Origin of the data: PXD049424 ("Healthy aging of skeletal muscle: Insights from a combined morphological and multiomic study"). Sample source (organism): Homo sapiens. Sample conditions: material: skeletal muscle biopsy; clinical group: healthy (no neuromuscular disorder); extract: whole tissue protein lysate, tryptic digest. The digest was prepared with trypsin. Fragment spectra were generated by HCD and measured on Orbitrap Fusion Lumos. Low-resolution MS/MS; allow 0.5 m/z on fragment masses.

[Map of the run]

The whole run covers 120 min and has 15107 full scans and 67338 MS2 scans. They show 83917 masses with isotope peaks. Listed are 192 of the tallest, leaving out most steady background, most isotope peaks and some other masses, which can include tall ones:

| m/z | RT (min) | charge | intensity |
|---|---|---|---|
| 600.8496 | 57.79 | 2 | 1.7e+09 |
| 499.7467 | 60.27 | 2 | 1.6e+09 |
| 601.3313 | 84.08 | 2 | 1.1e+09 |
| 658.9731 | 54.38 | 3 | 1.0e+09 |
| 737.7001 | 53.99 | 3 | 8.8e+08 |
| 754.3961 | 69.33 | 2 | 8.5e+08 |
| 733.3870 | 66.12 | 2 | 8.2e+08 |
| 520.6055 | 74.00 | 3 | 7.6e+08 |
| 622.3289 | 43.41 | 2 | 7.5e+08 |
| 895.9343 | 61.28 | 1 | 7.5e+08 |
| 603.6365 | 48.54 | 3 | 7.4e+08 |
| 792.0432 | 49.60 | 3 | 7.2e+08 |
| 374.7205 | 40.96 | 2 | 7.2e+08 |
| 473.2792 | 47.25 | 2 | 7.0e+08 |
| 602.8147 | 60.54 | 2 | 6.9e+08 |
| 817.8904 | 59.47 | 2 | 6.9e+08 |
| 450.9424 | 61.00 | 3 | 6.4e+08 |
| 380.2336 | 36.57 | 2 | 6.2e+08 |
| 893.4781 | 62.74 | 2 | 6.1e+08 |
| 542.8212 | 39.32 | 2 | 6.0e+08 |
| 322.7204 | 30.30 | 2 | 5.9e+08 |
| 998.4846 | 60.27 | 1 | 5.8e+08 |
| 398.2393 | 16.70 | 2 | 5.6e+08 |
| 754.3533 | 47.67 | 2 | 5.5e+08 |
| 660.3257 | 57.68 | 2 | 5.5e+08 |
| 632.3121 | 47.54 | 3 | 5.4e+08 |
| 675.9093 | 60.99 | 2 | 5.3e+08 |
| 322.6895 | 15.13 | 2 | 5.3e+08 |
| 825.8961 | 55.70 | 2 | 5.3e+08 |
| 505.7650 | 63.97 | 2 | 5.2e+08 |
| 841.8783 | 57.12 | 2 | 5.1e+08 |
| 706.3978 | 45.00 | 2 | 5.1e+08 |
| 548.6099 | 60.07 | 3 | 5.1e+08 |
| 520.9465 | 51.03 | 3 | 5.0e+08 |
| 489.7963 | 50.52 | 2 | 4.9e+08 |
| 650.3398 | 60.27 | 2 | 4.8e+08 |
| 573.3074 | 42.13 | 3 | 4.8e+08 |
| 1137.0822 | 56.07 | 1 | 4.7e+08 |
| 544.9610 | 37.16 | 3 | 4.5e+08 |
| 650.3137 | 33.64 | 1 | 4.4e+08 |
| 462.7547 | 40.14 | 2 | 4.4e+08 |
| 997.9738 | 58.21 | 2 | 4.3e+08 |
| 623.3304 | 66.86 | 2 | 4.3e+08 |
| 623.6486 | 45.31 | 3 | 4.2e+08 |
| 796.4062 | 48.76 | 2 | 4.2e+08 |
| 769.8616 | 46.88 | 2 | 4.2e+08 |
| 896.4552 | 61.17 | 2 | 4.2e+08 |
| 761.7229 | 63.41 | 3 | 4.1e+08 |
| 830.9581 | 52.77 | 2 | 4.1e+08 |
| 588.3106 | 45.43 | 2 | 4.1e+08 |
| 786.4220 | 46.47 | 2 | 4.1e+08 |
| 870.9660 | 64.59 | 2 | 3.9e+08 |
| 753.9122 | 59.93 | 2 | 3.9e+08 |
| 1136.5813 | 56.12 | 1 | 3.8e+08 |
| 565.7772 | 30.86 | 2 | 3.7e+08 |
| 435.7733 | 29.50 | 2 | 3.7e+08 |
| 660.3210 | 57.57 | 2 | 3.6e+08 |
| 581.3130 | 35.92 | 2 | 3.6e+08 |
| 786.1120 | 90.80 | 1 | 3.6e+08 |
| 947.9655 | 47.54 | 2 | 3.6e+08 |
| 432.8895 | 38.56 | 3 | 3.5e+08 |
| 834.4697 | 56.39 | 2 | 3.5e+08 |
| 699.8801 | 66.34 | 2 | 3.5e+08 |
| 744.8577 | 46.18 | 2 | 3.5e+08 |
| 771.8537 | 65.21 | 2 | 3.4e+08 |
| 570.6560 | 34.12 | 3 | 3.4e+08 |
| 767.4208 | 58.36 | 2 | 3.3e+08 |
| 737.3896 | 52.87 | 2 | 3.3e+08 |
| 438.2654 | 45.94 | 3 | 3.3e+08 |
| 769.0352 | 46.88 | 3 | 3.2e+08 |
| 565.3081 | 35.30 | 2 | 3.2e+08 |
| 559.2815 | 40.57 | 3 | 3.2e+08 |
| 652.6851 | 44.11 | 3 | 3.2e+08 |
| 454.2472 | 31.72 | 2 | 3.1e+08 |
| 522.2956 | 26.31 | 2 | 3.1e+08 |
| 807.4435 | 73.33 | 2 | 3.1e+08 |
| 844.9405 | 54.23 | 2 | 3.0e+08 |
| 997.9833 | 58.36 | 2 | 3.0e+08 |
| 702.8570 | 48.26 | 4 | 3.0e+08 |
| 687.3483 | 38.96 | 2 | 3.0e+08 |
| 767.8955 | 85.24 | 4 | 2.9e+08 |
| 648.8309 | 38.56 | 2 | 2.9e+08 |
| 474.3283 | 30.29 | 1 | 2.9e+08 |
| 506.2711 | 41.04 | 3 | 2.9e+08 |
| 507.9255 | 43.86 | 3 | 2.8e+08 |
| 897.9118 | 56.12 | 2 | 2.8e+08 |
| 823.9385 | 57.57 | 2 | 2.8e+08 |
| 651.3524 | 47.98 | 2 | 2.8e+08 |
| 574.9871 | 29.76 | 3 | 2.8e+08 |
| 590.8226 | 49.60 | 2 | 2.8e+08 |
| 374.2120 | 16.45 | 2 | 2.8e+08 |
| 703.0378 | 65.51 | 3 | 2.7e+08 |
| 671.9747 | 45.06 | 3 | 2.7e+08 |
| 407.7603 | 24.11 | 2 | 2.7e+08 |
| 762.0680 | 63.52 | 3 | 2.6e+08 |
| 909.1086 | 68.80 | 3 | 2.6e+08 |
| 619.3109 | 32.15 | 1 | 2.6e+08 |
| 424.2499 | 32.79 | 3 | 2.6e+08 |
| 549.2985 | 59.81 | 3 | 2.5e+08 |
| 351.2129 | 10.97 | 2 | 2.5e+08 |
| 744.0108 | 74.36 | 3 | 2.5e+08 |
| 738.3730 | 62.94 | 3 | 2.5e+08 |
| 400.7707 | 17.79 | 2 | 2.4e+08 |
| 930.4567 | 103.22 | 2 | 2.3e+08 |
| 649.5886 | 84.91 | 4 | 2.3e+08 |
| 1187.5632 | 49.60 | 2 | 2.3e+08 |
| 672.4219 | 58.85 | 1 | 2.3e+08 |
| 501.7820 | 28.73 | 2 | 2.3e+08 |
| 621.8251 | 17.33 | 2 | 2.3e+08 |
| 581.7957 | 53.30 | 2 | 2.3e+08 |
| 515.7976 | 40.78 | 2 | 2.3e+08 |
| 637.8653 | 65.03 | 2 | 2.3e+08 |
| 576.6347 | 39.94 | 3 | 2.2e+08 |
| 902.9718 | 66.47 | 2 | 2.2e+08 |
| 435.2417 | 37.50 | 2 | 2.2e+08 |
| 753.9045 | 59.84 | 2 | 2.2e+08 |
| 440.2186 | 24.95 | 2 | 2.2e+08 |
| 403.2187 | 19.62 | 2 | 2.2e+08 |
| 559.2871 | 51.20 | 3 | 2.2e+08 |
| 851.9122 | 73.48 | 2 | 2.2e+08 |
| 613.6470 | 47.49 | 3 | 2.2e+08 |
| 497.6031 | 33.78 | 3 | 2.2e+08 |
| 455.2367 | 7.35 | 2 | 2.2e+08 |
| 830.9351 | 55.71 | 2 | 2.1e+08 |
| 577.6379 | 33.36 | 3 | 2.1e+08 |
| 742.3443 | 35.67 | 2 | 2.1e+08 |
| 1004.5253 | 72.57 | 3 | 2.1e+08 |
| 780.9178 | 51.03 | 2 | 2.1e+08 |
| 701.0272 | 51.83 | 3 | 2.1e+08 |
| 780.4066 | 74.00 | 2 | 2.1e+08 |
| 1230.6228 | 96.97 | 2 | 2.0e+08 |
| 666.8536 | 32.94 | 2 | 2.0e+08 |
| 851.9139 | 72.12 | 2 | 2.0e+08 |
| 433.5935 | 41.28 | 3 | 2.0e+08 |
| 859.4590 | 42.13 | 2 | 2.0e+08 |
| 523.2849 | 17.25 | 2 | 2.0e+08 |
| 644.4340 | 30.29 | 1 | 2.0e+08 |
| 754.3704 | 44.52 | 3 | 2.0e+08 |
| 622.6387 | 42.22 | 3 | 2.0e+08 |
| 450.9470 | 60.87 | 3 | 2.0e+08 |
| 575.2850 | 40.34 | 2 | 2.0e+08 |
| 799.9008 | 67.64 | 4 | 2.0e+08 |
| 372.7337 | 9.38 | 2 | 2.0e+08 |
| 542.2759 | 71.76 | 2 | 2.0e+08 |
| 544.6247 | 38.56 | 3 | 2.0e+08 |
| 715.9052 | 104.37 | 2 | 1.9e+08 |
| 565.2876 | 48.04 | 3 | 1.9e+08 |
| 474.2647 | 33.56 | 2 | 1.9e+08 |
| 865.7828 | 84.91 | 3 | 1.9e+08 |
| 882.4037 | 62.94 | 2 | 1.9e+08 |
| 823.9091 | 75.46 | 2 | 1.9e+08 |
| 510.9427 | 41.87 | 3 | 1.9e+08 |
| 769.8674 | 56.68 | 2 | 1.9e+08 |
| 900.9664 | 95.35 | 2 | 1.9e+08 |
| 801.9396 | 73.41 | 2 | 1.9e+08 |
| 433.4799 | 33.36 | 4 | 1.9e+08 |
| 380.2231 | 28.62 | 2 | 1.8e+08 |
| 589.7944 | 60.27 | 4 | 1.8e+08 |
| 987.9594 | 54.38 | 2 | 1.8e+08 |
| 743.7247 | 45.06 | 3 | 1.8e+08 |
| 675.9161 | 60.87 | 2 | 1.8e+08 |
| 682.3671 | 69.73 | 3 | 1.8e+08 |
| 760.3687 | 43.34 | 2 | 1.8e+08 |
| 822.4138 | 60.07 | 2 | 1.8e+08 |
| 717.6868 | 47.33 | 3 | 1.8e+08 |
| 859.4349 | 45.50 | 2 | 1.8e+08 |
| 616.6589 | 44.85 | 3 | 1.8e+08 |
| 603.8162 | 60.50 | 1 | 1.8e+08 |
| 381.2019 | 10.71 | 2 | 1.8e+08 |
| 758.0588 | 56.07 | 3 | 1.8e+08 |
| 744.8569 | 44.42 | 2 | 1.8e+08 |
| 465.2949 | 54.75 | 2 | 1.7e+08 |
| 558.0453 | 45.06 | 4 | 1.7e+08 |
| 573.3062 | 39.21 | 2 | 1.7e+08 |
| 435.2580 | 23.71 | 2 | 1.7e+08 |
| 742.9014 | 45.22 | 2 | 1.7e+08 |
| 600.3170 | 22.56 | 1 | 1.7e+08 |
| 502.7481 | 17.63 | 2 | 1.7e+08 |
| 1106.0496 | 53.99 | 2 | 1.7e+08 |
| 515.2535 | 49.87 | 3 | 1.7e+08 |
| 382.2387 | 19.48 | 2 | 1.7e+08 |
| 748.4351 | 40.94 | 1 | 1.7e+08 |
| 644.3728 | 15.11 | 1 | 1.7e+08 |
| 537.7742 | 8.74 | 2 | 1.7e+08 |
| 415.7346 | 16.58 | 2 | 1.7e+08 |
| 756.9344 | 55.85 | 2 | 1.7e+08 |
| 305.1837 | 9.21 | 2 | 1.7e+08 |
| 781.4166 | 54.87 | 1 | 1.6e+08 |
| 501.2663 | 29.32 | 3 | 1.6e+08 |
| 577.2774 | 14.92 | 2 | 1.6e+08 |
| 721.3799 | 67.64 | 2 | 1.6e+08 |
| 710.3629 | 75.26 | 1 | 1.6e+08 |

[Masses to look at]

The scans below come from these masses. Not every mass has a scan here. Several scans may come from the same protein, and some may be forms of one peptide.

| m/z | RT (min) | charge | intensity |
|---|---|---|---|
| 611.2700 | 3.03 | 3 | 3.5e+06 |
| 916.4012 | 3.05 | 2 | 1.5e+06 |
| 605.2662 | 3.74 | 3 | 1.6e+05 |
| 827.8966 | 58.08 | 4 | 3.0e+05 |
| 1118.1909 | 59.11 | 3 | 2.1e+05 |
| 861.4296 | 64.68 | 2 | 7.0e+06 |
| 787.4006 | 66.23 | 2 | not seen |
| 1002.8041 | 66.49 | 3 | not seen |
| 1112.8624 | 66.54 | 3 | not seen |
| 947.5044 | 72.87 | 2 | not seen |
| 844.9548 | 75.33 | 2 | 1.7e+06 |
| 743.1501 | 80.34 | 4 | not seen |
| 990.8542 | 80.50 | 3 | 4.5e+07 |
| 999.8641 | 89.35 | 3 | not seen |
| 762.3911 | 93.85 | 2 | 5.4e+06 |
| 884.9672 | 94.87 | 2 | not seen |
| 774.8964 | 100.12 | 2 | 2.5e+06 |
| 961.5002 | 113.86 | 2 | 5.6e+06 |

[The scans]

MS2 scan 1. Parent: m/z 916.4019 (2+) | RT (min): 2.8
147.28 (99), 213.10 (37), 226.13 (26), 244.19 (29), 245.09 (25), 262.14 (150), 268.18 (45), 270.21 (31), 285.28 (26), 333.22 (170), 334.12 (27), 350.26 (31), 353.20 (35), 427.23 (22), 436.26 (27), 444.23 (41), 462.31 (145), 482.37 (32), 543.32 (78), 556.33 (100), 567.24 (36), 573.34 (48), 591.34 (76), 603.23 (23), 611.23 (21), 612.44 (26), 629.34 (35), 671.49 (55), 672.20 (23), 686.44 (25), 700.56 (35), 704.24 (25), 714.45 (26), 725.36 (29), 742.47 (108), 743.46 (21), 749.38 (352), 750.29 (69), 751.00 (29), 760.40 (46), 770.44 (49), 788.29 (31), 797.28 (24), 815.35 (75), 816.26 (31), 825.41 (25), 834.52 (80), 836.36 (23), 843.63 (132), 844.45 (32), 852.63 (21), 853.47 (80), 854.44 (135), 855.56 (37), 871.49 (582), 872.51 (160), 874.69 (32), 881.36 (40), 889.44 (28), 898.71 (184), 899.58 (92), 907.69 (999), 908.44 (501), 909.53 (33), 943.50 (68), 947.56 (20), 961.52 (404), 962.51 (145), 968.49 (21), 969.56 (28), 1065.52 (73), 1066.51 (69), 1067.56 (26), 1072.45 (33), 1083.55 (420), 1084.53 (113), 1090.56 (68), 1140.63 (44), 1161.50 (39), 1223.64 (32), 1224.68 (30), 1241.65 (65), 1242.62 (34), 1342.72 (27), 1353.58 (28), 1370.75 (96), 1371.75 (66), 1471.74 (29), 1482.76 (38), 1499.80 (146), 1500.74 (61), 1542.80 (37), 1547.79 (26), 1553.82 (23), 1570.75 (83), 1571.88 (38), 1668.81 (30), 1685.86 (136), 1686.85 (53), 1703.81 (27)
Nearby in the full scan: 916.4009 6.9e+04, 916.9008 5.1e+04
First choice: QREEQAEPDGTEEADK
How sure: 0.99
Alternative assignments: none
Ion assignments: precursor-H2O^2 = 907.69, b7 = 871.49, b9 = 1083.55, y9 = 961.52, y7 = 749.38, y3 = 333.22, b7 13C = 872.51, y2 = 262.14, b13 = 1499.80, y4 = 462.31, y9 13C = 962.51, b15 or y15-H2O = 1685.86, b7-NH3 = 854.44, b9 13C = 1084.53, b6 = 742.47, y1 = 147.28, b12 = 1370.75, b14 = 1570.75, b7-H2O = 853.47, b4 = 543.32, y5 = 591.34, b9-H2O = 1065.52, y7 13C = 750.29, y10 = 1090.56, y9-H2O = 943.50, b12 13C = 1371.75, b11 = 1241.65, b13 13C = 1500.74, b5 = 671.49, y5-H2O = 573.34, b2-NH3 = 268.18, b10 = 1140.63, y4-H2O = 444.23, y11 = 1161.50, b14 13C = 1571.88, b13-NH3 = 1482.76, b7-NH3 13C = 855.56, a14 = 1542.80, b11 13C = 1242.62, y10-H2O = 1072.45, b11-H2O = 1223.64, b15-NH3 = 1668.81, y2-H2O = 244.19, a13 = 1471.74, b6-NH3 = 725.36, b12-NH3 = 1353.58, a12 = 1342.72, y15 = 1703.81, a6 = 714.45, y14 = 1547.79, b2 = 285.28, b14-NH3 = 1553.82, b6 13C = 743.46, b8 = 968.49

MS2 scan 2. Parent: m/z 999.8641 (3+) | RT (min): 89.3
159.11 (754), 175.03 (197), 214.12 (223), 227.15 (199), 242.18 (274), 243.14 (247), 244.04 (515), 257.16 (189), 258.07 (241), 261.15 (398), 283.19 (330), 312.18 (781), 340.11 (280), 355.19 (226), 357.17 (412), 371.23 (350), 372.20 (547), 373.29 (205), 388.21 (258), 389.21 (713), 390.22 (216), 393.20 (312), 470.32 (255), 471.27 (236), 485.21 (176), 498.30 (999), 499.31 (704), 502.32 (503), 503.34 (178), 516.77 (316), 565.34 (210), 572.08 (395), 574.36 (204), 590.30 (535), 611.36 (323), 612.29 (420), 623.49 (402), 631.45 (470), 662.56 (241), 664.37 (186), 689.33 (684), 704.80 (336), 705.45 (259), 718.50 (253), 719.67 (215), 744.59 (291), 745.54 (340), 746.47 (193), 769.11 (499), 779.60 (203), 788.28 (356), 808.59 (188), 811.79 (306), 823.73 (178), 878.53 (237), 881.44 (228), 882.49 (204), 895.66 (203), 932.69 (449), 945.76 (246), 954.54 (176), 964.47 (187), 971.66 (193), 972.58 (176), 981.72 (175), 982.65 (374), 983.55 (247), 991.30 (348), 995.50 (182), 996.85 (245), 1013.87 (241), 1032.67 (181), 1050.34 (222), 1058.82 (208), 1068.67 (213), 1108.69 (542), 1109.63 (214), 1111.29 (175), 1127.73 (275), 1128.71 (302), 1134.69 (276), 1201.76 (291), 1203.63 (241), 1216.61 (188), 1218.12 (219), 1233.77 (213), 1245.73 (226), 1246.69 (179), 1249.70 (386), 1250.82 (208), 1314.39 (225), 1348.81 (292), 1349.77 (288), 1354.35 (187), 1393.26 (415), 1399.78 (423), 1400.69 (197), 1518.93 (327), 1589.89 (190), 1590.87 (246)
First choice: [+27.9949]-GKPEAHFSLIHYAGIVDYNIIGWLQK
How sure: 0.35
Alternative assignments: GK[+27.9949]PEAHFSLIHYAGIVDYNIIGWLQK (0.15); GKPEAHFS[+27.9949]LIHYAGIVDYNIIGWLQK (0.10)
Ion assignments, assuming the first: b9^2 = 498.30, Imm-W = 159.11, b10 = 1108.69, b14^2 = 769.11, y5 = 631.45, b17^2 = 932.69, b11^2 = 623.49, y10 = 1249.70, b12^2 = 704.80, a3 = 283.19, y13 = 1518.93, y11 = 1348.81, y6 = 744.59, y11 13C = 1349.77, y9 = 1134.69, b20^2 = 1127.73, y3 = 388.21, y16^2 = 945.76, b11 = 1245.73, b2 = 214.12, b10 13C = 1109.63, y10 13C = 1250.82, y18^2 = 1058.82, y4 = 574.36, y8 = 971.66, y14 = 1589.89, y2-H2O = 257.16, b9 = 995.50, b11 13C = 1246.69, y8-NH3 = 954.54

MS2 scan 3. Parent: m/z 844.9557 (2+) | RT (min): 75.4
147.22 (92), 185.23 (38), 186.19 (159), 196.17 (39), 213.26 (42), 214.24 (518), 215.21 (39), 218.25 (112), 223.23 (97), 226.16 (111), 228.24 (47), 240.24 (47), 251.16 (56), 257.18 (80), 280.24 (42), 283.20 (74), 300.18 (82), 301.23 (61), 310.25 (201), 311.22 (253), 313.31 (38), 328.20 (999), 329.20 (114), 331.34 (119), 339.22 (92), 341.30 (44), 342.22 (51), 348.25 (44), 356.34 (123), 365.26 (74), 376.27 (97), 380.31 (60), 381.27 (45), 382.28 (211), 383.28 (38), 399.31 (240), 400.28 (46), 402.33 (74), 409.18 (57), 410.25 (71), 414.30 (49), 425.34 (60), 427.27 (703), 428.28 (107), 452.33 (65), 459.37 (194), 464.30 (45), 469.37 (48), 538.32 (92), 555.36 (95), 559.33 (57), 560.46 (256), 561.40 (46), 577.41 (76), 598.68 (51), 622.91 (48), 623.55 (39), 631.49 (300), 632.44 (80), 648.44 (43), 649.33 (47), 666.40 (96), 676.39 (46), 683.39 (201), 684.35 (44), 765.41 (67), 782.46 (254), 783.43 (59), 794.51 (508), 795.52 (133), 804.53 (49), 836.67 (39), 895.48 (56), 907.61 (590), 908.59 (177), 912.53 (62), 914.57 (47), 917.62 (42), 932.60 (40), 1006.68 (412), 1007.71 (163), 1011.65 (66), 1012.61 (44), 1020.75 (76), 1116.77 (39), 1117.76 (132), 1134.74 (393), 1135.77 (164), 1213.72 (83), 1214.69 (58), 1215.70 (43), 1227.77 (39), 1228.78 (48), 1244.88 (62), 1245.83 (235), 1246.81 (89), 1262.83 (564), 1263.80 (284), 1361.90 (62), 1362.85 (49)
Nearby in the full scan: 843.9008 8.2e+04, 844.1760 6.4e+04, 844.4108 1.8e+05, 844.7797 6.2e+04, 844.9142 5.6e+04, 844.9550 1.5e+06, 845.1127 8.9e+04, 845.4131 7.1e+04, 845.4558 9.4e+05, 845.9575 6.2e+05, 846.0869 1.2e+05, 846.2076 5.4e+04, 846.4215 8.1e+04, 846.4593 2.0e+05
First choice: [+27.9949]-GQNVQQVIYATGALAK
How sure: 0.60
Alternative assignments: none
Ion assignments: b3 = 328.20, b4 = 427.27, y9 = 907.61, y12 = 1262.83, b2 = 214.24, y8 = 794.51, y10 = 1006.68, y11 = 1134.74, y7 = 631.49, y12 13C = 1263.80, y6 = 560.46, b7 = 782.46, b3-NH3 = 311.22, a4 = 399.31, y12-NH3 = 1245.83, b6 = 683.39, b3-H2O = 310.25, y5 = 459.37, y9 13C = 908.59, y11 13C = 1135.77, y10 13C = 1007.71, a2 = 186.19, y8 13C = 795.52, y11-NH3 = 1117.76, y3 = 331.34, y2 = 218.25, b4 13C = 428.28, b6-NH3 = 666.40, b5 = 555.36, y1 = 147.22, b5-NH3 = 538.32, y12-NH3 13C = 1246.81, b11-NH3 = 1213.72, a3 = 300.18, y7 13C = 632.44, y4 = 402.33, b4-NH3 = 410.25, b7-NH3 = 765.41, y13 = 1361.90, b7 13C = 783.43, b11-NH3 13C = 1214.69, b4-H2O = 409.18, b8 = 895.48, y13 13C = 1362.85, y6 13C = 561.40, b6 13C = 684.35, b2-H2O = 196.17, y11-H2O = 1116.77, y3-H2O = 313.31

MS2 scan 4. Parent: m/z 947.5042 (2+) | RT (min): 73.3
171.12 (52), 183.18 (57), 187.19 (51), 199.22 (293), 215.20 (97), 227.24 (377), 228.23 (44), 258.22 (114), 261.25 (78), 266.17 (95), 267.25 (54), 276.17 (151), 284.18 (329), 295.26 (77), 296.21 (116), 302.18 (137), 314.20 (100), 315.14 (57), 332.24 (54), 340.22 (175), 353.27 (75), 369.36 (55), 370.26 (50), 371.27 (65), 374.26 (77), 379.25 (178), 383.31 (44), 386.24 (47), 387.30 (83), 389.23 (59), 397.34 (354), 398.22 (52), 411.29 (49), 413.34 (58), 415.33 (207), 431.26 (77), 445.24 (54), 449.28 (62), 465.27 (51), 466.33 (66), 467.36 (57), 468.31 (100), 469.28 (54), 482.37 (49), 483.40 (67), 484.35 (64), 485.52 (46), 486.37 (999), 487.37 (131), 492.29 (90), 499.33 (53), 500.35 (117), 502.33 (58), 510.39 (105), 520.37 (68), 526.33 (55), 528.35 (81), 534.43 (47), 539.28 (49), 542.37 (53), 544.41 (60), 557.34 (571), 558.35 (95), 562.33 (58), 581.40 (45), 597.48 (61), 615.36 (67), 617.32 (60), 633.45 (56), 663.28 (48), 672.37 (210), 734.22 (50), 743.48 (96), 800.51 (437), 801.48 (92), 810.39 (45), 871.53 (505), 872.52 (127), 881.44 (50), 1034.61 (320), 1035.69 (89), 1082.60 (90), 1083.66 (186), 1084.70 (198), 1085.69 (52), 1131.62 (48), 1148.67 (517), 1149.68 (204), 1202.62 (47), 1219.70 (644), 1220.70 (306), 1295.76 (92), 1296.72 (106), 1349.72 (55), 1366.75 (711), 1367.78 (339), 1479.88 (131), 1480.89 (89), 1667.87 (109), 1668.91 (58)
First choice: LLSTLFANYAGADAPIEK
How sure: 0.99
Alternative assignments: none
Ion assignments: y4 = 486.37, y13 = 1366.75, y12 = 1219.70, y5 = 557.34, y11 = 1148.67, y9 = 871.53, y8 = 800.51, b2 = 227.24, b4-H2O = 397.34, y13 13C = 1367.78, y10 = 1034.61, y12 13C = 1220.70, a2 = 199.22, y6 = 672.37, b4 = 415.33, y11 13C = 1149.68, y2 = 276.17, y4 13C = 487.37, y14 = 1479.88, y9 13C = 872.52, a5 = 500.35, b3-H2O = 296.21, y2-H2O = 258.22, y16 = 1667.87, b5-H2O = 510.39, b3 = 314.20, y4-H2O = 468.31, y7 = 743.48, y5 13C = 558.35, y8 13C = 801.48, y14 13C = 1480.89, y10 13C = 1035.69, a4 = 387.30, b5 = 528.35, y3-H2O = 371.27, y3 = 389.23, y16 13C = 1668.91, y13-NH3 = 1349.72, b4-H2O 13C = 398.22, y11-NH3 = 1131.62, y12-NH3 = 1202.62

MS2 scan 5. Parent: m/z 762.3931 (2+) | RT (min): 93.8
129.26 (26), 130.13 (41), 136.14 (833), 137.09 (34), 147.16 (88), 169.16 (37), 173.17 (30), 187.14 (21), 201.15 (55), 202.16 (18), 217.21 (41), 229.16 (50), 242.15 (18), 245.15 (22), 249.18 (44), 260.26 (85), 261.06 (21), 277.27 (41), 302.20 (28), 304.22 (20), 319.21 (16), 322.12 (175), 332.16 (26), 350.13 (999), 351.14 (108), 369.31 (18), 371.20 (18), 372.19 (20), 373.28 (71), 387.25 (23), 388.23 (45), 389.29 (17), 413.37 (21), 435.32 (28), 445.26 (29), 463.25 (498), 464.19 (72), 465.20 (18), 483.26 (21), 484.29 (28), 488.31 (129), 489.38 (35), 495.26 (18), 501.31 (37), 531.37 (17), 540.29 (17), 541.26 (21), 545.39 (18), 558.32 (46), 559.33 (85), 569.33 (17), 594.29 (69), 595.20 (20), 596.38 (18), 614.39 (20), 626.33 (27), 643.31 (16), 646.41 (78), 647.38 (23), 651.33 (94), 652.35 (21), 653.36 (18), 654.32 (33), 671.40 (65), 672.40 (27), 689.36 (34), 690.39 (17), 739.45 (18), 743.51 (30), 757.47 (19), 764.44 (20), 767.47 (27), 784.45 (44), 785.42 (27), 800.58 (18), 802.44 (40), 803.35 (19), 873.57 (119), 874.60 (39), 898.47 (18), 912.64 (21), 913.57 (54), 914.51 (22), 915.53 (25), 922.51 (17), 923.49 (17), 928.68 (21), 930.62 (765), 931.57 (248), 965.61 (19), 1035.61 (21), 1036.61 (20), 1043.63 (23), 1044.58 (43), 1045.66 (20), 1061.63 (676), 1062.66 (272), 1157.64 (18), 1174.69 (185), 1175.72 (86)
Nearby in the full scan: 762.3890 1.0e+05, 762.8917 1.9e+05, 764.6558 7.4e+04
First choice: [+27.9949]-SAYLMGLNSADLLK
How sure: 0.85
Alternative assignments: none
Ion assignments: b3 = 350.13, Imm-Y = 136.14, y9 = 930.62, y10 = 1061.63, b4 = 463.25, y10 13C = 1062.66, y9 13C = 931.57, y11 = 1174.69, a3 = 322.12, y4 = 488.31, y8 = 873.57, b3 13C = 351.14, b6 = 651.33, y1 = 147.16, y11 13C = 1175.72, y2 = 260.26, y5 = 559.33, y6 = 646.41, b4 13C = 464.19, y3 = 373.28, b5 = 594.29, y9-NH3 = 913.57, y10-NH3 = 1044.58, y1-NH3 = 130.13, y8 13C = 874.60, b2-H2O = 169.16, y4 13C = 489.38, y7-NH3 = 743.51, b4-H2O = 445.26, a4 = 435.32, b3-H2O = 332.16, y10-H2O = 1043.63, y6 13C = 647.38, y9-NH3 13C = 914.51, b6 13C = 652.35, y9-H2O = 912.64, b2 = 187.14, b5 13C = 595.20, b7 = 764.44, y10-NH3 13C = 1045.66

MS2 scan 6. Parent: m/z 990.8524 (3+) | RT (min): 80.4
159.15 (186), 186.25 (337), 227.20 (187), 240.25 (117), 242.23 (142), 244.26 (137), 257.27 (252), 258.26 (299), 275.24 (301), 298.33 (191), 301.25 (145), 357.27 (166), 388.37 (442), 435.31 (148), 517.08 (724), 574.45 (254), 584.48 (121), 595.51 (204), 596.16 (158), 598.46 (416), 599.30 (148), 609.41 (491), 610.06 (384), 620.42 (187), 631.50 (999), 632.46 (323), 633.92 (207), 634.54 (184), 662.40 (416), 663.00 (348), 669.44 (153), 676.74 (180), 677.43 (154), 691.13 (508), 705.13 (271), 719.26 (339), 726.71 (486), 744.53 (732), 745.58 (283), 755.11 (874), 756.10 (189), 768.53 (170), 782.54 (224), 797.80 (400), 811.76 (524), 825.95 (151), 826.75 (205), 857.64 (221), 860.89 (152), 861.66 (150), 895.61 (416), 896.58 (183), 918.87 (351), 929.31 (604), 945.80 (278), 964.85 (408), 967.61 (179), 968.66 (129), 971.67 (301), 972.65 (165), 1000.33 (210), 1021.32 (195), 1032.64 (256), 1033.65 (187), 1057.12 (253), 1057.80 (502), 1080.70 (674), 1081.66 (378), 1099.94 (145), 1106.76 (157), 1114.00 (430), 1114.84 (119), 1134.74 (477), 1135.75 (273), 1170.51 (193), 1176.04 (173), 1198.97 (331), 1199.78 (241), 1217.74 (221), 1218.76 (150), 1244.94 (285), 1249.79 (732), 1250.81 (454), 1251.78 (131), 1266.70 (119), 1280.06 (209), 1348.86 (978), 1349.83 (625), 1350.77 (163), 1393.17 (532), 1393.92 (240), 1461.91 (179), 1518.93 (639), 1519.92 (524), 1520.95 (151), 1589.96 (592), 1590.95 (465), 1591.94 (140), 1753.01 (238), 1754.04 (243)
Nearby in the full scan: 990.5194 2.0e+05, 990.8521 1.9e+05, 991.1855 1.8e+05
First choice: GKPEAHFSLIHYAGIVDYN[+0.9840]IIGWLQK
How sure: 0.40
Alternative assignments: none
Ion assignments: y5 = 631.50, b24^2 = 1348.86, b14^2 = 755.11, y6 = 744.53, b10 = 1080.70, y11 = 1349.83, y24^3 = 929.31, y24^2 = 1393.17, b15^2 = 811.76, b12^2 = 691.13, b19^2 = 1057.80, b11^2 = 609.41, b13^2 = 726.71, y3 = 388.37, b20^2 = 1114.00, b10 13C = 1081.66, b17^2 = 918.87, b2 = 186.25, b22^2 = 1198.97, y5 13C = 632.46, y2 = 275.24, y2-NH3 = 258.26, y21^2 = 1244.94, y6 13C = 745.58, y9 = 1135.75, y4 = 574.45, y2-H2O = 257.27, y7 = 857.64, b11 = 1217.74, b18^2 = 1000.33, b6 = 620.42, Imm-W = 159.15, b9 = 967.61, y8 = 972.65, y11 13C = 1350.77, b11 13C = 1218.76, b5^2 = 242.23, b9 13C = 968.66

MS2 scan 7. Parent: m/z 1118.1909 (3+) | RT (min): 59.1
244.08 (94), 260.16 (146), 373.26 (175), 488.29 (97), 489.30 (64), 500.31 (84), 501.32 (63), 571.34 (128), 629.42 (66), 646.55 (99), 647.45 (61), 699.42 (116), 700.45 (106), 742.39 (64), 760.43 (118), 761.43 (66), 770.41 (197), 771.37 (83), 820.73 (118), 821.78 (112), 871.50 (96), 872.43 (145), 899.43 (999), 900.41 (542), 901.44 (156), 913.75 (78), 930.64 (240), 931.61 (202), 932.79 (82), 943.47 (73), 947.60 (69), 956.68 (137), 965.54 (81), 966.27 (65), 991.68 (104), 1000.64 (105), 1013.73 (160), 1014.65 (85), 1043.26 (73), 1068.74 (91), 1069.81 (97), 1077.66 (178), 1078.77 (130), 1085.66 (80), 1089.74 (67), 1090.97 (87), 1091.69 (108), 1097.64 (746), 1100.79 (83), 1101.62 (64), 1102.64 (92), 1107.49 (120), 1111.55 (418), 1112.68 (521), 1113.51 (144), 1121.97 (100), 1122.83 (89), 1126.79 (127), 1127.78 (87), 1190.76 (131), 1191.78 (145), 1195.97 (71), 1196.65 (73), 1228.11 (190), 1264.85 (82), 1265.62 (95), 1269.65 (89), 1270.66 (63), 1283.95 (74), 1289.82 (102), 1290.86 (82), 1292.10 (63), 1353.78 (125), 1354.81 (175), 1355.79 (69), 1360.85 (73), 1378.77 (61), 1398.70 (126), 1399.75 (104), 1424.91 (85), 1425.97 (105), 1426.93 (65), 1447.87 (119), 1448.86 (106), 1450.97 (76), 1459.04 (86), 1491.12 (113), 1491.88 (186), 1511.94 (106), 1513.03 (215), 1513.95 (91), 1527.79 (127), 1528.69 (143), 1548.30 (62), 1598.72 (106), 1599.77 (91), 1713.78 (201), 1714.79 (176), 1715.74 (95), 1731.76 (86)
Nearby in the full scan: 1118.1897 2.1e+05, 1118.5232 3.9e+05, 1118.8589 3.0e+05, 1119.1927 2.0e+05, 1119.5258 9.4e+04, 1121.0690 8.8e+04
Relative to scan 5, the neutral mass is about 1828.78 Da heavier. The peaks in common include that scan's y2, y3, y4, y6 and y9.
First choice: [+27.9949]-QREEQAEPDGTEEADKSAYLM[+15.9949]GLNSADLLK
How sure: 0.85
Alternative assignments: none
Ion assignments: b7 = 899.43, b7 13C = 900.41, b9 = 1111.55, y9 = 930.64, b15 = 1713.78, b6 = 770.41, y10 = 1077.66, b15 13C = 1714.79, y3 = 373.26, y2 = 260.16, b13 13C = 1528.69, y11 = 1190.76, y10 13C = 1078.77, b4 = 571.34, b13 = 1527.79, b12 = 1398.70, y12 = 1353.78, y7 = 760.43, y15^2 = 820.73, b5 = 699.42, b14 = 1598.72, y14 = 1511.94, b18^2 = 1000.64, b18-H2O^2 = 991.68, b12 13C = 1399.75, y21^2 = 1121.97, y6 = 646.55, y4 = 488.29, a7 = 871.50, b14 13C = 1599.77, b11 = 1269.65, y13 = 1424.91, b6 13C = 771.37, y17^2 = 913.75, y6-NH3 = 629.42, y7 13C = 761.43, b11 13C = 1270.66

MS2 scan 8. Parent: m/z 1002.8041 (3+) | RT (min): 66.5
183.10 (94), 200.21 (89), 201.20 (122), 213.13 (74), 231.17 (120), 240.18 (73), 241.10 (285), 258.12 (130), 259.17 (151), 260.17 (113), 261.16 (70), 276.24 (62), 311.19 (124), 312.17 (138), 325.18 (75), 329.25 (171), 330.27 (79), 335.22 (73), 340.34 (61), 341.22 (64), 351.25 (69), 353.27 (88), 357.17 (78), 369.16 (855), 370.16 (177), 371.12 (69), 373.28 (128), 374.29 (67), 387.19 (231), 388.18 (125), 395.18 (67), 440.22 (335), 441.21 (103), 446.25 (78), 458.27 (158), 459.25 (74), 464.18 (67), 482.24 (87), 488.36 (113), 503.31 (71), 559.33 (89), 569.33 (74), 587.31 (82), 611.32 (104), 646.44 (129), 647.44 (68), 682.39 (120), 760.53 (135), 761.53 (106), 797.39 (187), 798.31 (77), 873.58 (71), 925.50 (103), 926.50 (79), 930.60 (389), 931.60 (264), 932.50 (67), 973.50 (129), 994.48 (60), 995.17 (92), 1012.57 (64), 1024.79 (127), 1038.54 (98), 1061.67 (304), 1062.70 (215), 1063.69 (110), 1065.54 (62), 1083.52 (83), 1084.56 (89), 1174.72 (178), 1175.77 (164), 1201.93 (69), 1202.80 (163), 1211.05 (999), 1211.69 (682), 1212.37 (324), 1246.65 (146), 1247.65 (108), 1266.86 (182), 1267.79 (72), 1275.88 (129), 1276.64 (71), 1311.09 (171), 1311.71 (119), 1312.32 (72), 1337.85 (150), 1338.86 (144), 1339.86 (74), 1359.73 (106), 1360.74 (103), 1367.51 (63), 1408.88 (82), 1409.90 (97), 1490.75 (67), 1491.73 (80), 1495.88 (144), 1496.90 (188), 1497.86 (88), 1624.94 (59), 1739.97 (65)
First choice: EEQAEPD[-18.0106]GTEEADKSAYLMGLNSADLLK
How sure: 0.30
Alternative assignments: EEQAEPDGTEEAD[-18.0106]KSAYLMGLNSADLLK (0.25); EEQAEPDGT[-18.0106]EEADKSAYLMGLNSADLLK (0.15); EEQAEPDGTE[-18.0106]EADKSAYLMGLNSADLLK (0.05)
Ion assignments, assuming the first: y23^2 = 1211.05, b3-H2O = 369.16, y9 = 930.60, b4-H2O = 440.22, y10 = 1061.67, b2-H2O = 241.10, y9 13C = 931.60, b3 = 387.19, y10 13C = 1062.70, y11 = 1174.72, y25^2 = 1311.09, y11 13C = 1175.77, b4 = 458.27, b2 = 259.17, y12 = 1337.85, y12 13C = 1338.86, y14 = 1495.88, y7 = 760.53, b18^2 = 973.50, y6 = 646.44, y3 = 373.28, a2 = 231.17, y4 = 488.36, y5 or a5 = 559.33, y13 = 1408.88, b5 = 587.31, b5-H2O = 569.33, y8 = 873.58, y6 13C = 647.44

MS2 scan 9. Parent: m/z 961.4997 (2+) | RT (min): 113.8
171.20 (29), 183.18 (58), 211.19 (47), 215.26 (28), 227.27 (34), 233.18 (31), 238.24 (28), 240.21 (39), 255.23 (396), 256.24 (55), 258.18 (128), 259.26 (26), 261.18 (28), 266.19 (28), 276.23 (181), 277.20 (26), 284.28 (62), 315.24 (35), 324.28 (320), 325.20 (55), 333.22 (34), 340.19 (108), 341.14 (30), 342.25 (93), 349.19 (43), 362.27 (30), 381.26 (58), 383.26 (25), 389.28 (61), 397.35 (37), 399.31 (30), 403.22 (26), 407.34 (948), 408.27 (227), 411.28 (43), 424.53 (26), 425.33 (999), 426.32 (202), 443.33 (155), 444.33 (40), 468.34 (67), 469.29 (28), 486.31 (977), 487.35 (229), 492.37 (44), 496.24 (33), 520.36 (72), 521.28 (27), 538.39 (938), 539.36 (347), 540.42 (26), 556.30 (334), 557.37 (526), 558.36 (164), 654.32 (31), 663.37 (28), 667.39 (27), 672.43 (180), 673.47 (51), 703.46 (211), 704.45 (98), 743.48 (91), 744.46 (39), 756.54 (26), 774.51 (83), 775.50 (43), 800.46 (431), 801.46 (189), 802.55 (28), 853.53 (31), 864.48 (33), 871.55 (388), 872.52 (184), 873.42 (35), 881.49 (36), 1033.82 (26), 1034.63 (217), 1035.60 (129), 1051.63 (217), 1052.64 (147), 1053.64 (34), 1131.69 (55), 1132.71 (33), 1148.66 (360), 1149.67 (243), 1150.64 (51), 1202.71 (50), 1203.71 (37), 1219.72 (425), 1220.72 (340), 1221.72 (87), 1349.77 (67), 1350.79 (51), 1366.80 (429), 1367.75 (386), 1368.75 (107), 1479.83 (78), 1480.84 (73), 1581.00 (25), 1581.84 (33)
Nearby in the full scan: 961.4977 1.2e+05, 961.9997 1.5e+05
Compared with scan 4, the neutral mass is about 27.99 Da heavier. Shared peaks include that scan's y7, y8, y9, y10, y11, y12, y13 and y14. Shifted by that mass: that scan's b2 to 255.23, b3 to 342.25, b4 to 443.33, b5 to 556.30.
First choice: [+27.9949]-LLSTLFANYAGADAPIEK
How sure: 0.90
Alternative assignments: none
Ion assignments: b4-H2O = 425.33, y4 = 486.31, b5-H2O = 538.39, y5 = 557.37, y8 = 800.46, y13 = 1366.80, y12 = 1219.72, b2 = 255.23, y9 = 871.55, y13 13C = 1367.75, y11 = 1148.66, b5-H2O 13C = 539.36, y12 13C = 1220.72, b5 = 556.30, b3-H2O = 324.28, y11 13C = 1149.67, y4 13C = 487.35, b9 = 1051.63, y10 = 1034.63, b6 = 703.46, b4-H2O 13C = 426.32, y8 13C = 801.46, y9 13C = 872.52, y2 = 276.23, y6 = 672.43, y5 13C = 558.36, b4 = 443.33, b9 13C = 1052.64, y10 13C = 1035.60, y2-H2O = 258.18, b6 13C = 704.45, b3 = 342.25, y7 = 743.48, b7 = 774.51, y14 = 1479.83, y14 13C = 1480.84, y13-NH3 = 1349.77, y4-H2O = 468.34, y3 = 389.28, y11-NH3 = 1131.69, y6 13C = 673.47, y13-NH3 13C = 1350.79, y12-NH3 = 1202.71, b7 13C = 775.50, b4 13C = 444.33, y7 13C = 744.46, y12-NH3 13C = 1203.71, a2 = 227.27, y11-NH3 13C = 1132.71, y6-H2O = 654.32, y9-H2O = 853.53, b7-H2O = 756.54, y15 = 1581.00

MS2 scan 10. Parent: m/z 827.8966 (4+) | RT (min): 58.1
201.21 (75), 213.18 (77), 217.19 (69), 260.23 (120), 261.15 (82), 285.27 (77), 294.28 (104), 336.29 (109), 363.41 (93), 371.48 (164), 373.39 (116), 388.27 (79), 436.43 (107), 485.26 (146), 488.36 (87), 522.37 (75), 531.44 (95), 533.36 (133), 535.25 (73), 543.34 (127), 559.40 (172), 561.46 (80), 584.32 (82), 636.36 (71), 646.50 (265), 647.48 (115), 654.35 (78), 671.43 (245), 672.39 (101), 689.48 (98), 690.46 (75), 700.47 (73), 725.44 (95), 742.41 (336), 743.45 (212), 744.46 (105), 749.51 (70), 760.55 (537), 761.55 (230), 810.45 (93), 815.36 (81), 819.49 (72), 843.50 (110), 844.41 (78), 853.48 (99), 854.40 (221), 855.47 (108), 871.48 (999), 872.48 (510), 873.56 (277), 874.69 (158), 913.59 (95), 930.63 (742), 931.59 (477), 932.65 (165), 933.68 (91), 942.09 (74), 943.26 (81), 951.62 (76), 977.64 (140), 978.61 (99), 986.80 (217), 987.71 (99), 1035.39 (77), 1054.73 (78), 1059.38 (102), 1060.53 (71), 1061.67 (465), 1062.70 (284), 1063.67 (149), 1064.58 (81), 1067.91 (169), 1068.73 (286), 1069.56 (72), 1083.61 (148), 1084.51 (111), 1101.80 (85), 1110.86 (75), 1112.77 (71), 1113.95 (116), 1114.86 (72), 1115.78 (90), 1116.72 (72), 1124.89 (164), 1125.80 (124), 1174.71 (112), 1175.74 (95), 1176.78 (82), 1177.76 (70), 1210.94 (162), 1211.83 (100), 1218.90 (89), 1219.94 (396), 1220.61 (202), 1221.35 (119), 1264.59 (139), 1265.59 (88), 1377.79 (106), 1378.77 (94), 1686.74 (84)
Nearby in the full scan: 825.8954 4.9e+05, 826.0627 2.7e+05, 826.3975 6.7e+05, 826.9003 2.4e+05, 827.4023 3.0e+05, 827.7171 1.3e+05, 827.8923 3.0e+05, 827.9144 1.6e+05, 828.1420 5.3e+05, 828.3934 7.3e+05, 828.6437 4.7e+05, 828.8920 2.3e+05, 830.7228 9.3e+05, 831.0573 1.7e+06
Relative to scan 1, the neutral mass is about 1476.77 Da heavier. Shared peaks include that scan's b2, b4, b5, b6, b7 and b9.
First choice: QREEQAEPDGTEEADKSAYLMGLNSADLLK
How sure: 0.99
Alternative assignments: none
Ion assignments: b7 = 871.48, y9 = 930.63, y7 = 760.55, b7 13C = 872.48, y9 13C = 931.59, y10 = 1061.67, y23^2 = 1219.94, b6 = 742.41, y10 13C = 1062.70, y8 = 873.56, y6 = 646.50, b5 = 671.43, y7 13C = 761.55, b18^2 = 986.80, y5 = 559.40, b19^2 = 1067.91, b20^2 = 1124.89, y8 13C = 874.69, b9 = 1083.61, b18-H2O^2 = 977.64, b4 = 543.34, y2 = 260.23, y3 = 373.39, y21^2 = 1113.95, y6 13C = 647.48, y11 = 1174.71, b9 13C = 1084.51, b15^2 or a7 = 843.50, b5^2 = 336.29, b7^2 = 436.43, b5 13C = 672.39, b7-H2O = 853.48, y10^2 = 531.44, b6-NH3 = 725.44, y9-NH3 = 913.59, y11 13C = 1175.74, b20-H2O^2 = 1115.78, b22^2 = 1218.90, y4 = 488.36, b5-NH3 = 654.35, b2 = 285.27, b17-H2O^2 = 942.09

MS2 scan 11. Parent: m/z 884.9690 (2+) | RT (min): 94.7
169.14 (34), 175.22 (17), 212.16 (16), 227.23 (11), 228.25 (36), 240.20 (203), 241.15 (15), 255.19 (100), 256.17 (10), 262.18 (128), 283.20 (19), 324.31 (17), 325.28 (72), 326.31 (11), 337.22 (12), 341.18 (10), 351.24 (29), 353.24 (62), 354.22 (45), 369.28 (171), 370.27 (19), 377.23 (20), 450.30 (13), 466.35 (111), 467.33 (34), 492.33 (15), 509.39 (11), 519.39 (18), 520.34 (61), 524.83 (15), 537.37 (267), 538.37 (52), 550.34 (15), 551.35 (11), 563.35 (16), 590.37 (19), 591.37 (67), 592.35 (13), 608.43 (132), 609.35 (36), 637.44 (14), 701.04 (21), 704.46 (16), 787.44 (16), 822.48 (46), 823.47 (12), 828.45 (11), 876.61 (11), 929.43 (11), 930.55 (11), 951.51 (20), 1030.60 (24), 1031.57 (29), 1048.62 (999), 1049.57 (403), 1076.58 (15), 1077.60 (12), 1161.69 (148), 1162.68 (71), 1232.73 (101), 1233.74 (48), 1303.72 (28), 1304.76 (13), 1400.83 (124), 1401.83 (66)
First choice: [+27.9949]-ILNPAAIPEGQFIDSR
How sure: 0.75
Alternative assignments: none
Ion assignments: y9 = 1048.62, y9 13C = 1049.57, b5 = 537.37, b3 = 369.28, y10 = 1161.69, b6 = 608.43, y2 = 262.18, y13 = 1400.83, b4 = 466.35, y11 = 1232.73, b2 = 255.19, y10 13C = 1162.68, b6-NH3 = 591.37, y13 13C = 1401.83, b5-NH3 = 520.34, b5 13C = 538.37, y11 13C = 1233.74, y7 = 822.48, b6 13C = 609.35, y9-NH3 = 1031.57, b3-H2O = 351.24, y12 = 1303.72, y9-H2O = 1030.60, y13^2 = 701.04, y8 = 951.51, y3 = 377.23, b3 13C = 370.27, y1 = 175.22, y5 = 637.44, y12 13C = 1304.76, b6-NH3 13C = 592.35, y7 13C = 823.47

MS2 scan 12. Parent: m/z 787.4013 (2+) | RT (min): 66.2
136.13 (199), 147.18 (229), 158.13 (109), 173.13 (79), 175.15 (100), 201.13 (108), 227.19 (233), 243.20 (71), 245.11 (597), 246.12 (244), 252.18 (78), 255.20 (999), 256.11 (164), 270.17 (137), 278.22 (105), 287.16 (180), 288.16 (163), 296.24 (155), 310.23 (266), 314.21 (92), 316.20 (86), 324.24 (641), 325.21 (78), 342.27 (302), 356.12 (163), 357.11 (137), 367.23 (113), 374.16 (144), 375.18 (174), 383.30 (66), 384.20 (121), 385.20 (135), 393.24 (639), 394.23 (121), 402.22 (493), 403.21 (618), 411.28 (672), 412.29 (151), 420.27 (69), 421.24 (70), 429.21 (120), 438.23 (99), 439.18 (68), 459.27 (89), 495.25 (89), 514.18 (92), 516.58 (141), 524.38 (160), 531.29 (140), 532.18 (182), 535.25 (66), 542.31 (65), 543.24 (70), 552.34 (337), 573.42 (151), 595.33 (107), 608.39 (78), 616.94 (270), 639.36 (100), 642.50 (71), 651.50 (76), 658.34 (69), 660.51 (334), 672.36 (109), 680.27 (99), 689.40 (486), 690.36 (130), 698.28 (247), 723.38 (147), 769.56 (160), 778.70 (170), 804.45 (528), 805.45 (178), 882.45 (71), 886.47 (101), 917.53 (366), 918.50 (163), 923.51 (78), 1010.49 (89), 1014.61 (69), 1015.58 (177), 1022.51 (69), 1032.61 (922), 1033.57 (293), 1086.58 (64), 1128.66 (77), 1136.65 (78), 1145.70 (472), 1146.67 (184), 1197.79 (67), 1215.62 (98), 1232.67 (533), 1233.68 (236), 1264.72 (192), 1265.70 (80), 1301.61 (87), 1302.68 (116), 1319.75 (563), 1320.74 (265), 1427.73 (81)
First choice: [+27.9949]-LLSSLDIDHNQYK
How sure: 0.85
Alternative assignments: none
Ion assignments: b2 = 255.20, y8 = 1032.61, b4-H2O = 411.28, b3-H2O = 324.24, y11 = 1319.75, y10 = 1232.67, y6 = 804.45, y5 = 689.40, y9 = 1145.70, y7 = 917.53, y4 = 552.34, y11^2 = 660.51, b3 = 342.27, y8 13C = 1033.57, y10^2 = 616.94, y2 = 310.23, y11 13C = 1320.74, y10 13C = 1233.68, a2 = 227.19, y1 = 147.18, Imm-Y = 136.13, b11 = 1264.72, y9 13C = 1146.67, y6 13C = 805.45, precursor-H2O^2 = 778.70, y7 13C = 918.50, b5-H2O = 524.38, y9^2 = 573.42, b4-H2O 13C = 412.29, y5 13C = 690.36, b4 = 429.21, y11-NH3 = 1302.68, y5-NH3 = 672.36, b6-H2O = 639.36, y3 = 438.23, y10-NH3 = 1215.62, a3 = 314.21, y7^2 = 459.27, b12 = 1427.73, b11 13C = 1265.70, b10 = 1136.65, y9-NH3 = 1128.66, y11-H2O^2 = 651.50, y3-NH3 = 421.24, b9 = 1022.51, y3-H2O = 420.27, y8-H2O = 1014.61, y4-NH3 = 535.25, b5 = 542.31

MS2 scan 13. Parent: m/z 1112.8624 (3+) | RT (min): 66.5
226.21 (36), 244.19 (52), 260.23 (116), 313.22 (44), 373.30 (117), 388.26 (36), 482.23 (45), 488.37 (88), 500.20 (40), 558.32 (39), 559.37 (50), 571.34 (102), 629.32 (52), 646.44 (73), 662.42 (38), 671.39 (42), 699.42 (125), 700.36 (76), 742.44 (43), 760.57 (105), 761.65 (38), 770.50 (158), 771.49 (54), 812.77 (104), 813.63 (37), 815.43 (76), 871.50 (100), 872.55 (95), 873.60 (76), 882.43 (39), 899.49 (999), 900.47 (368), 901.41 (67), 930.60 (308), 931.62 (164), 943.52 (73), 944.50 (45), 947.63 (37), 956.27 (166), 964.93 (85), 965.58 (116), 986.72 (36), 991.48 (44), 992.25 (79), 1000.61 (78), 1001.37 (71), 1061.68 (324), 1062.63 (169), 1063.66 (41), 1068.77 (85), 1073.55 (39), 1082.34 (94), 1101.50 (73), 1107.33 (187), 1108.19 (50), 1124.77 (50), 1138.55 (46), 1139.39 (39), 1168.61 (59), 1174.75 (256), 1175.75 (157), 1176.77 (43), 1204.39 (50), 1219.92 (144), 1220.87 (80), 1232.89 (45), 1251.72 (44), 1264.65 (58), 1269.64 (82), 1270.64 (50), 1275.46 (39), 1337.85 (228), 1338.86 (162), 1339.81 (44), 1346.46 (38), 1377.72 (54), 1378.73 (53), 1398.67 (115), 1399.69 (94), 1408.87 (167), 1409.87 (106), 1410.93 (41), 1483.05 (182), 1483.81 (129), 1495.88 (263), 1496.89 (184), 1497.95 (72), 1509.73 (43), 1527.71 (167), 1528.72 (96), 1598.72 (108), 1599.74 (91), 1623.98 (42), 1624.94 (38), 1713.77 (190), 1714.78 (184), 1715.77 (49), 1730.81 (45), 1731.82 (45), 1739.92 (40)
Against scan 7, the neutral mass is about 15.99 Da lighter. Shared peaks include scan 7's b15, b18^2, y2, y3, y4, y6, y7 and y9. Shifted by that mass: that scan's y10 to 1061.68, y11 to 1174.75, y12 to 1337.85, y13 to 1408.87, y14 to 1495.88.
First choice: [+27.9949]-QREEQAEPDGTEEADKSAYLMGLNSADLLK
How sure: 0.85
Alternative assignments: none
Ion assignments: b7 = 899.49, b7 13C = 900.47, y10 = 1061.68, y9 = 930.60, y14 = 1495.88, y11 = 1174.75, y12 = 1337.85, b15 = 1713.77, precursor-H2O^3 = 1107.33, y14 13C = 1496.89, b15 13C = 1714.78, b27^2 = 1483.05, y10 13C = 1062.63, b13 = 1527.71, y13 = 1408.87, b17-H2O^2 = 956.27, y9 13C = 931.62, y12 13C = 1338.86, b6 = 770.50, y11 13C = 1175.75, y23^2 = 1219.92, b5 = 699.42, y3 = 373.30, y2 = 260.23, b12 = 1398.67, b14 = 1598.72, y13 13C = 1409.87, y7 = 760.57, y15^2 = 812.77, b4 = 571.34, a7 = 871.50, b13 13C = 1528.72, b19^2 = 1082.34, b12 13C = 1399.69, b14 13C = 1599.74, y4 = 488.37, b17^2 = 964.93, b11 = 1269.64, b18^2 = 1000.61, y6 = 646.44, b10 = 1168.61, b6 13C = 771.49, y5 = 559.37, b11 13C = 1270.64, b20^2 = 1138.55, b2 = 313.22, b18-H2O^2 = 991.48, b13-H2O = 1509.73, y15 = 1623.98, a5 = 671.39, b7-NH3 = 882.43, y7 13C = 761.65, y15 13C = 1624.94

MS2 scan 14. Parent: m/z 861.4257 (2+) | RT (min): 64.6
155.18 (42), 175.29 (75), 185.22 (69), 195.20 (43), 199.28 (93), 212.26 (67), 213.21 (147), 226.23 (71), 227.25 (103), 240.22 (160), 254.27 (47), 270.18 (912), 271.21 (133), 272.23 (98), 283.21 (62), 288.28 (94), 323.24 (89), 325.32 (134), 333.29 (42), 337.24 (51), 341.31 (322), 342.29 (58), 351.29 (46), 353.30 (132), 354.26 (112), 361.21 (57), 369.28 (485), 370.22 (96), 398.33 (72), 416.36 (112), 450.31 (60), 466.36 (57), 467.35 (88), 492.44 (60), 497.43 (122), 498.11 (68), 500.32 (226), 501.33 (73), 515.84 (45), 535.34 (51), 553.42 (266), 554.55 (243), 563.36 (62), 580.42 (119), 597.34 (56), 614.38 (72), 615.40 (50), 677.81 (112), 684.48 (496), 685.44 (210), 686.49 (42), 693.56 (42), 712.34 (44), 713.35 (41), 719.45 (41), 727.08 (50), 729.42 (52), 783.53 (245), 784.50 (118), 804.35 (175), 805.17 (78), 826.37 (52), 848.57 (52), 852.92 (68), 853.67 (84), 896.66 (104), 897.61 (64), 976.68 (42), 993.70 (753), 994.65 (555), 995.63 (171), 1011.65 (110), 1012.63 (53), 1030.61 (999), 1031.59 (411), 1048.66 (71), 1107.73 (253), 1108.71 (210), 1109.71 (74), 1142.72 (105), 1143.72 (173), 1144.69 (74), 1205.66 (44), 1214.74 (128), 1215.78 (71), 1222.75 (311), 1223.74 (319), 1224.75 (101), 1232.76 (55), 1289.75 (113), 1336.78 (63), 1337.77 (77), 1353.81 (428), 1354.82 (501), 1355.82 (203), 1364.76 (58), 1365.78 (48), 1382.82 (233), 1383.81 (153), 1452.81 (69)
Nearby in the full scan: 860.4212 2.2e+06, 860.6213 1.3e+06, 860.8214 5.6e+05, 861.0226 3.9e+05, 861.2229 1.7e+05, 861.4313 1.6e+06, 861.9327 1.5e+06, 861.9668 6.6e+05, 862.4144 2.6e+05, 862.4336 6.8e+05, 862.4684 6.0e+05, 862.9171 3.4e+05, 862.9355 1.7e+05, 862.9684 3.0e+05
First choice: [+27.9949]-SPGVMDNPLVMHQLR
How sure: 0.85
Alternative assignments: none
Ion assignments: b3 = 270.18, y8 = 993.70, y8 13C = 994.65, y5 = 684.48, b4 = 369.28, y11 = 1353.81, a4 = 341.31, y10 = 1222.75, y4 = 553.42, y9 = 1107.73, y6 = 783.53, b5 = 500.32, y5 13C = 685.44, y9 13C = 1108.71, y14^2 = 804.35, b2 = 213.21, y8^2 = 497.43, y6 13C = 784.50, b12-NH3 = 1289.75, y3 = 416.36, y7 = 896.66, b4 13C = 370.22, y2 = 288.28, y1 = 175.29, b5 13C = 501.33, y3-H2O = 398.33, a2 = 185.22, y12 = 1452.81, y7 13C = 897.61, y11-NH3 = 1336.78, b6-H2O = 597.34, b8 = 826.37, b7 = 729.42, y4-H2O = 535.34, y12^2 = 727.08, b4-H2O = 351.29, b7-NH3 = 712.34, y10-NH3 = 1205.66, b2-H2O = 195.20, y8-NH3 = 976.68

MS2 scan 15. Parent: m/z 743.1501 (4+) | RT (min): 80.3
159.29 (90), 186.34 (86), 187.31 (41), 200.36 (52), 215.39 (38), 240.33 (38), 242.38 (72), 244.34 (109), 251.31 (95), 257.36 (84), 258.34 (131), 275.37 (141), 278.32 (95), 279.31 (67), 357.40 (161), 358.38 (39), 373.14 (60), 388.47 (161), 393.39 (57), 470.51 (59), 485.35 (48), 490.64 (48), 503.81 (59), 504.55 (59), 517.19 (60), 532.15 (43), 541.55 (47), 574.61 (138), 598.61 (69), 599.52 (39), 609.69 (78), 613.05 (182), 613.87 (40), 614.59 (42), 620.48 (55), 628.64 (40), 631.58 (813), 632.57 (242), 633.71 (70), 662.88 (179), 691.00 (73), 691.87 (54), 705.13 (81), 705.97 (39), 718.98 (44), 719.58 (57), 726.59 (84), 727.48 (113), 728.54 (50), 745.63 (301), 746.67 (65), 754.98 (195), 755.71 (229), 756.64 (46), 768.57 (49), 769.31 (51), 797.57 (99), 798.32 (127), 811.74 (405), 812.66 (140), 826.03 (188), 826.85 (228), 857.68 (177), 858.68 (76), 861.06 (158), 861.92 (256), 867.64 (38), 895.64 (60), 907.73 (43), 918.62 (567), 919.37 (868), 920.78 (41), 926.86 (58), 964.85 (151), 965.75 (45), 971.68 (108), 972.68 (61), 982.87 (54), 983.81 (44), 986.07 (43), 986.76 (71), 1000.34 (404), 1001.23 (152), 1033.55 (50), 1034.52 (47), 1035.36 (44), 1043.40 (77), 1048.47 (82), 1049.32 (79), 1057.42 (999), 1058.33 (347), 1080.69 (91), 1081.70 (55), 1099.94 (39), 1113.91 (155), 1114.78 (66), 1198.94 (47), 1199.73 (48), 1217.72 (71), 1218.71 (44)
First choice: GKPEAHFSLIHYAGIVDYNIIGWLQK
How sure: 0.99
Alternative assignments: none
Ion assignments: b19^2 = 1057.42, y5 = 631.58, b17^2 = 918.62, b15^2 = 811.74, b18^2 = 1000.34, y5 13C = 632.57, b14^2 = 754.98, b17^3 = 613.05, y7 = 857.68, y3 = 388.47, b16^2 = 861.06, b20^2 = 1113.91, y2 = 275.37, y4 = 574.61, y2-NH3 = 258.34, y6-NH3 = 727.48, y8 = 971.68, b10 = 1080.69, Imm-W = 159.29, b2 = 186.34, b13^2 or y6-H2O = 726.59, y2-H2O = 257.36, b19-H2O^2 = 1048.47, y7 13C = 858.68, b11 = 1217.72, y8 13C = 972.68, b6 = 620.48, b10 13C = 1081.70, y6-NH3 13C = 728.54, b22^2 = 1198.94, b11 13C = 1218.71

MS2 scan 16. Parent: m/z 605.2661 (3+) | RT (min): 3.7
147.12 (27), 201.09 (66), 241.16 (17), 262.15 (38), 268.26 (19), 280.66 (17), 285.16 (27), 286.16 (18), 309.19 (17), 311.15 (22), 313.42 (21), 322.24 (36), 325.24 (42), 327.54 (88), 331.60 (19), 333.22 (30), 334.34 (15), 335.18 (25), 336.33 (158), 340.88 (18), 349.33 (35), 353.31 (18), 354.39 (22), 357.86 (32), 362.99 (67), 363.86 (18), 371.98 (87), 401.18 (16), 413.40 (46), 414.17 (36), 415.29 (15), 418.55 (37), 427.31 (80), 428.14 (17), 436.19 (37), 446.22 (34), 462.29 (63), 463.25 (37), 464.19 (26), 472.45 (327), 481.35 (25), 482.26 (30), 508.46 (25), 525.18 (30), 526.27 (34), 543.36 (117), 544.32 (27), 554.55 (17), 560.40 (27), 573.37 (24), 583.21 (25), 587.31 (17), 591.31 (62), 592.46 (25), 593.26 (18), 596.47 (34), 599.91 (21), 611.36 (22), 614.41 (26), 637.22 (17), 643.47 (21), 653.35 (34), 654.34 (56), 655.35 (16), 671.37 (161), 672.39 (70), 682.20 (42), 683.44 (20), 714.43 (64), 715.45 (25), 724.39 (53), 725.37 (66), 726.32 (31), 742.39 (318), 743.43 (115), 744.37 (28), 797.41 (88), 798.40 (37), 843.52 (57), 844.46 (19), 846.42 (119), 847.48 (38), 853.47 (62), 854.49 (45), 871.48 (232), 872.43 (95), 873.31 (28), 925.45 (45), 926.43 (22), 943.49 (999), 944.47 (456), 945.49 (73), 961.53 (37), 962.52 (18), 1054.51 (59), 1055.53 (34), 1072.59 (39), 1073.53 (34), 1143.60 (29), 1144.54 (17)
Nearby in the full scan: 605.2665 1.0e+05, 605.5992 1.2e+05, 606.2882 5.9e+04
First choice: QREEQAEPDGT[-18.0106]EEADK
How sure: 0.40
Alternative assignments: QREEQAEPD[-18.0106]GTEEADK (0.40)
Ion assignments, assuming the first: y9 = 943.49, y9 13C = 944.47, y9^2 = 472.45, b6 = 742.39, b7 = 871.48, b5 = 671.37, b5^2 = 336.33, y8 = 846.42, b4 = 543.36, b6 13C = 743.43, b7 13C = 872.43, b6^2 = 371.98, b7-H2O^2 = 427.31, b5 13C = 672.39, b6-NH3 = 725.37, y4 = 462.29, b7-H2O = 853.47, y5 = 591.31, b5-NH3 = 654.34, b6-H2O = 724.39, y10 = 1072.59, y8 13C = 847.48, y2 = 262.15, b4-NH3 = 526.27, b5-H2O = 653.35, b6-NH3 13C = 726.32, y3 = 333.22, y11 = 1143.60, y1 = 147.12, b2 = 285.16, b4 13C = 544.32, y5 13C = 592.46, y11 13C = 1144.54, b5-NH3 13C = 655.35

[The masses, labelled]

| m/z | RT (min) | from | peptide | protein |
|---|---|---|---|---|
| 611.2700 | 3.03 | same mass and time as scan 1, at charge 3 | QREEQAEPDGTEEADK | MYH7 |
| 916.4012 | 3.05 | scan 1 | QREEQAEPDGTEEADK | MYH7 |
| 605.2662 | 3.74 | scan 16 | QREEQAEPDGT[-18.0106]EEADK (only a guess) | MYH7, if the peptide is right |
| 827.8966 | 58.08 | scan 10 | QREEQAEPDGTEEADKSAYLMGLNSADLLK | MYH7 |
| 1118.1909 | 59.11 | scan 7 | [+27.9949]-QREEQAEPDGTEEADKSAYLM[+15.9949]GLNSADLLK | MYH7 |
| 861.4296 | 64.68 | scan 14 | [+27.9949]-SPGVMDNPLVMHQLR | MYH7 |
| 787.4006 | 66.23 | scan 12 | [+27.9949]-LLSSLDIDHNQYK | MYH7 (or a close relative) |
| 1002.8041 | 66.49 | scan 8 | EEQAEPD[-18.0106]GTEEADKSAYLMGLNSADLLK (only a guess) | MYH7, if the peptide is right |
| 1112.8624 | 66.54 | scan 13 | [+27.9949]-QREEQAEPDGTEEADKSAYLMGLNSADLLK | MYH7 |
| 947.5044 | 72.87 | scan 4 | LLSTLFANYAGADAPIEK | MYH7 |
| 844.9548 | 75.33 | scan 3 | [+27.9949]-GQNVQQVIYATGALAK (uncertain) | MYH7, if the peptide is right |
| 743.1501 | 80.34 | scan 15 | GKPEAHFSLIHYAGIVDYNIIGWLQK | MYH7 |
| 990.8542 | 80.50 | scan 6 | GKPEAHFSLIHYAGIVDYN[+0.9840]IIGWLQK (only a guess) | MYH7, if the peptide is right |
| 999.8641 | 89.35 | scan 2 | [+27.9949]-GKPEAHFSLIHYAGIVDYNIIGWLQK (only a guess) | MYH7, if the peptide is right |
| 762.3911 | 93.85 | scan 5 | [+27.9949]-SAYLMGLNSADLLK | MYH7 (or a close relative) |
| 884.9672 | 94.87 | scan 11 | [+27.9949]-ILNPAAIPEGQFIDSR (uncertain) | MYH7, if the peptide is right |
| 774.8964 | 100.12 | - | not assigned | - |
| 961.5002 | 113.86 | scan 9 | [+27.9949]-LLSTLFANYAGADAPIEK | MYH7 |

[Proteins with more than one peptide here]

- Scans 1, 4, 5, 7, 9, 10, 12, 13, 14 and 15: 7 peptides of Myosin-7 (MYH7, P12883). These scans cover residues 368-397, 571-596, 616-633, 680-694 and 745-757 of its 1935 residues. 2 of the peptides could also come from a close relative. Scans 2, 3, 6, 8, 11 and 16 may belong here too.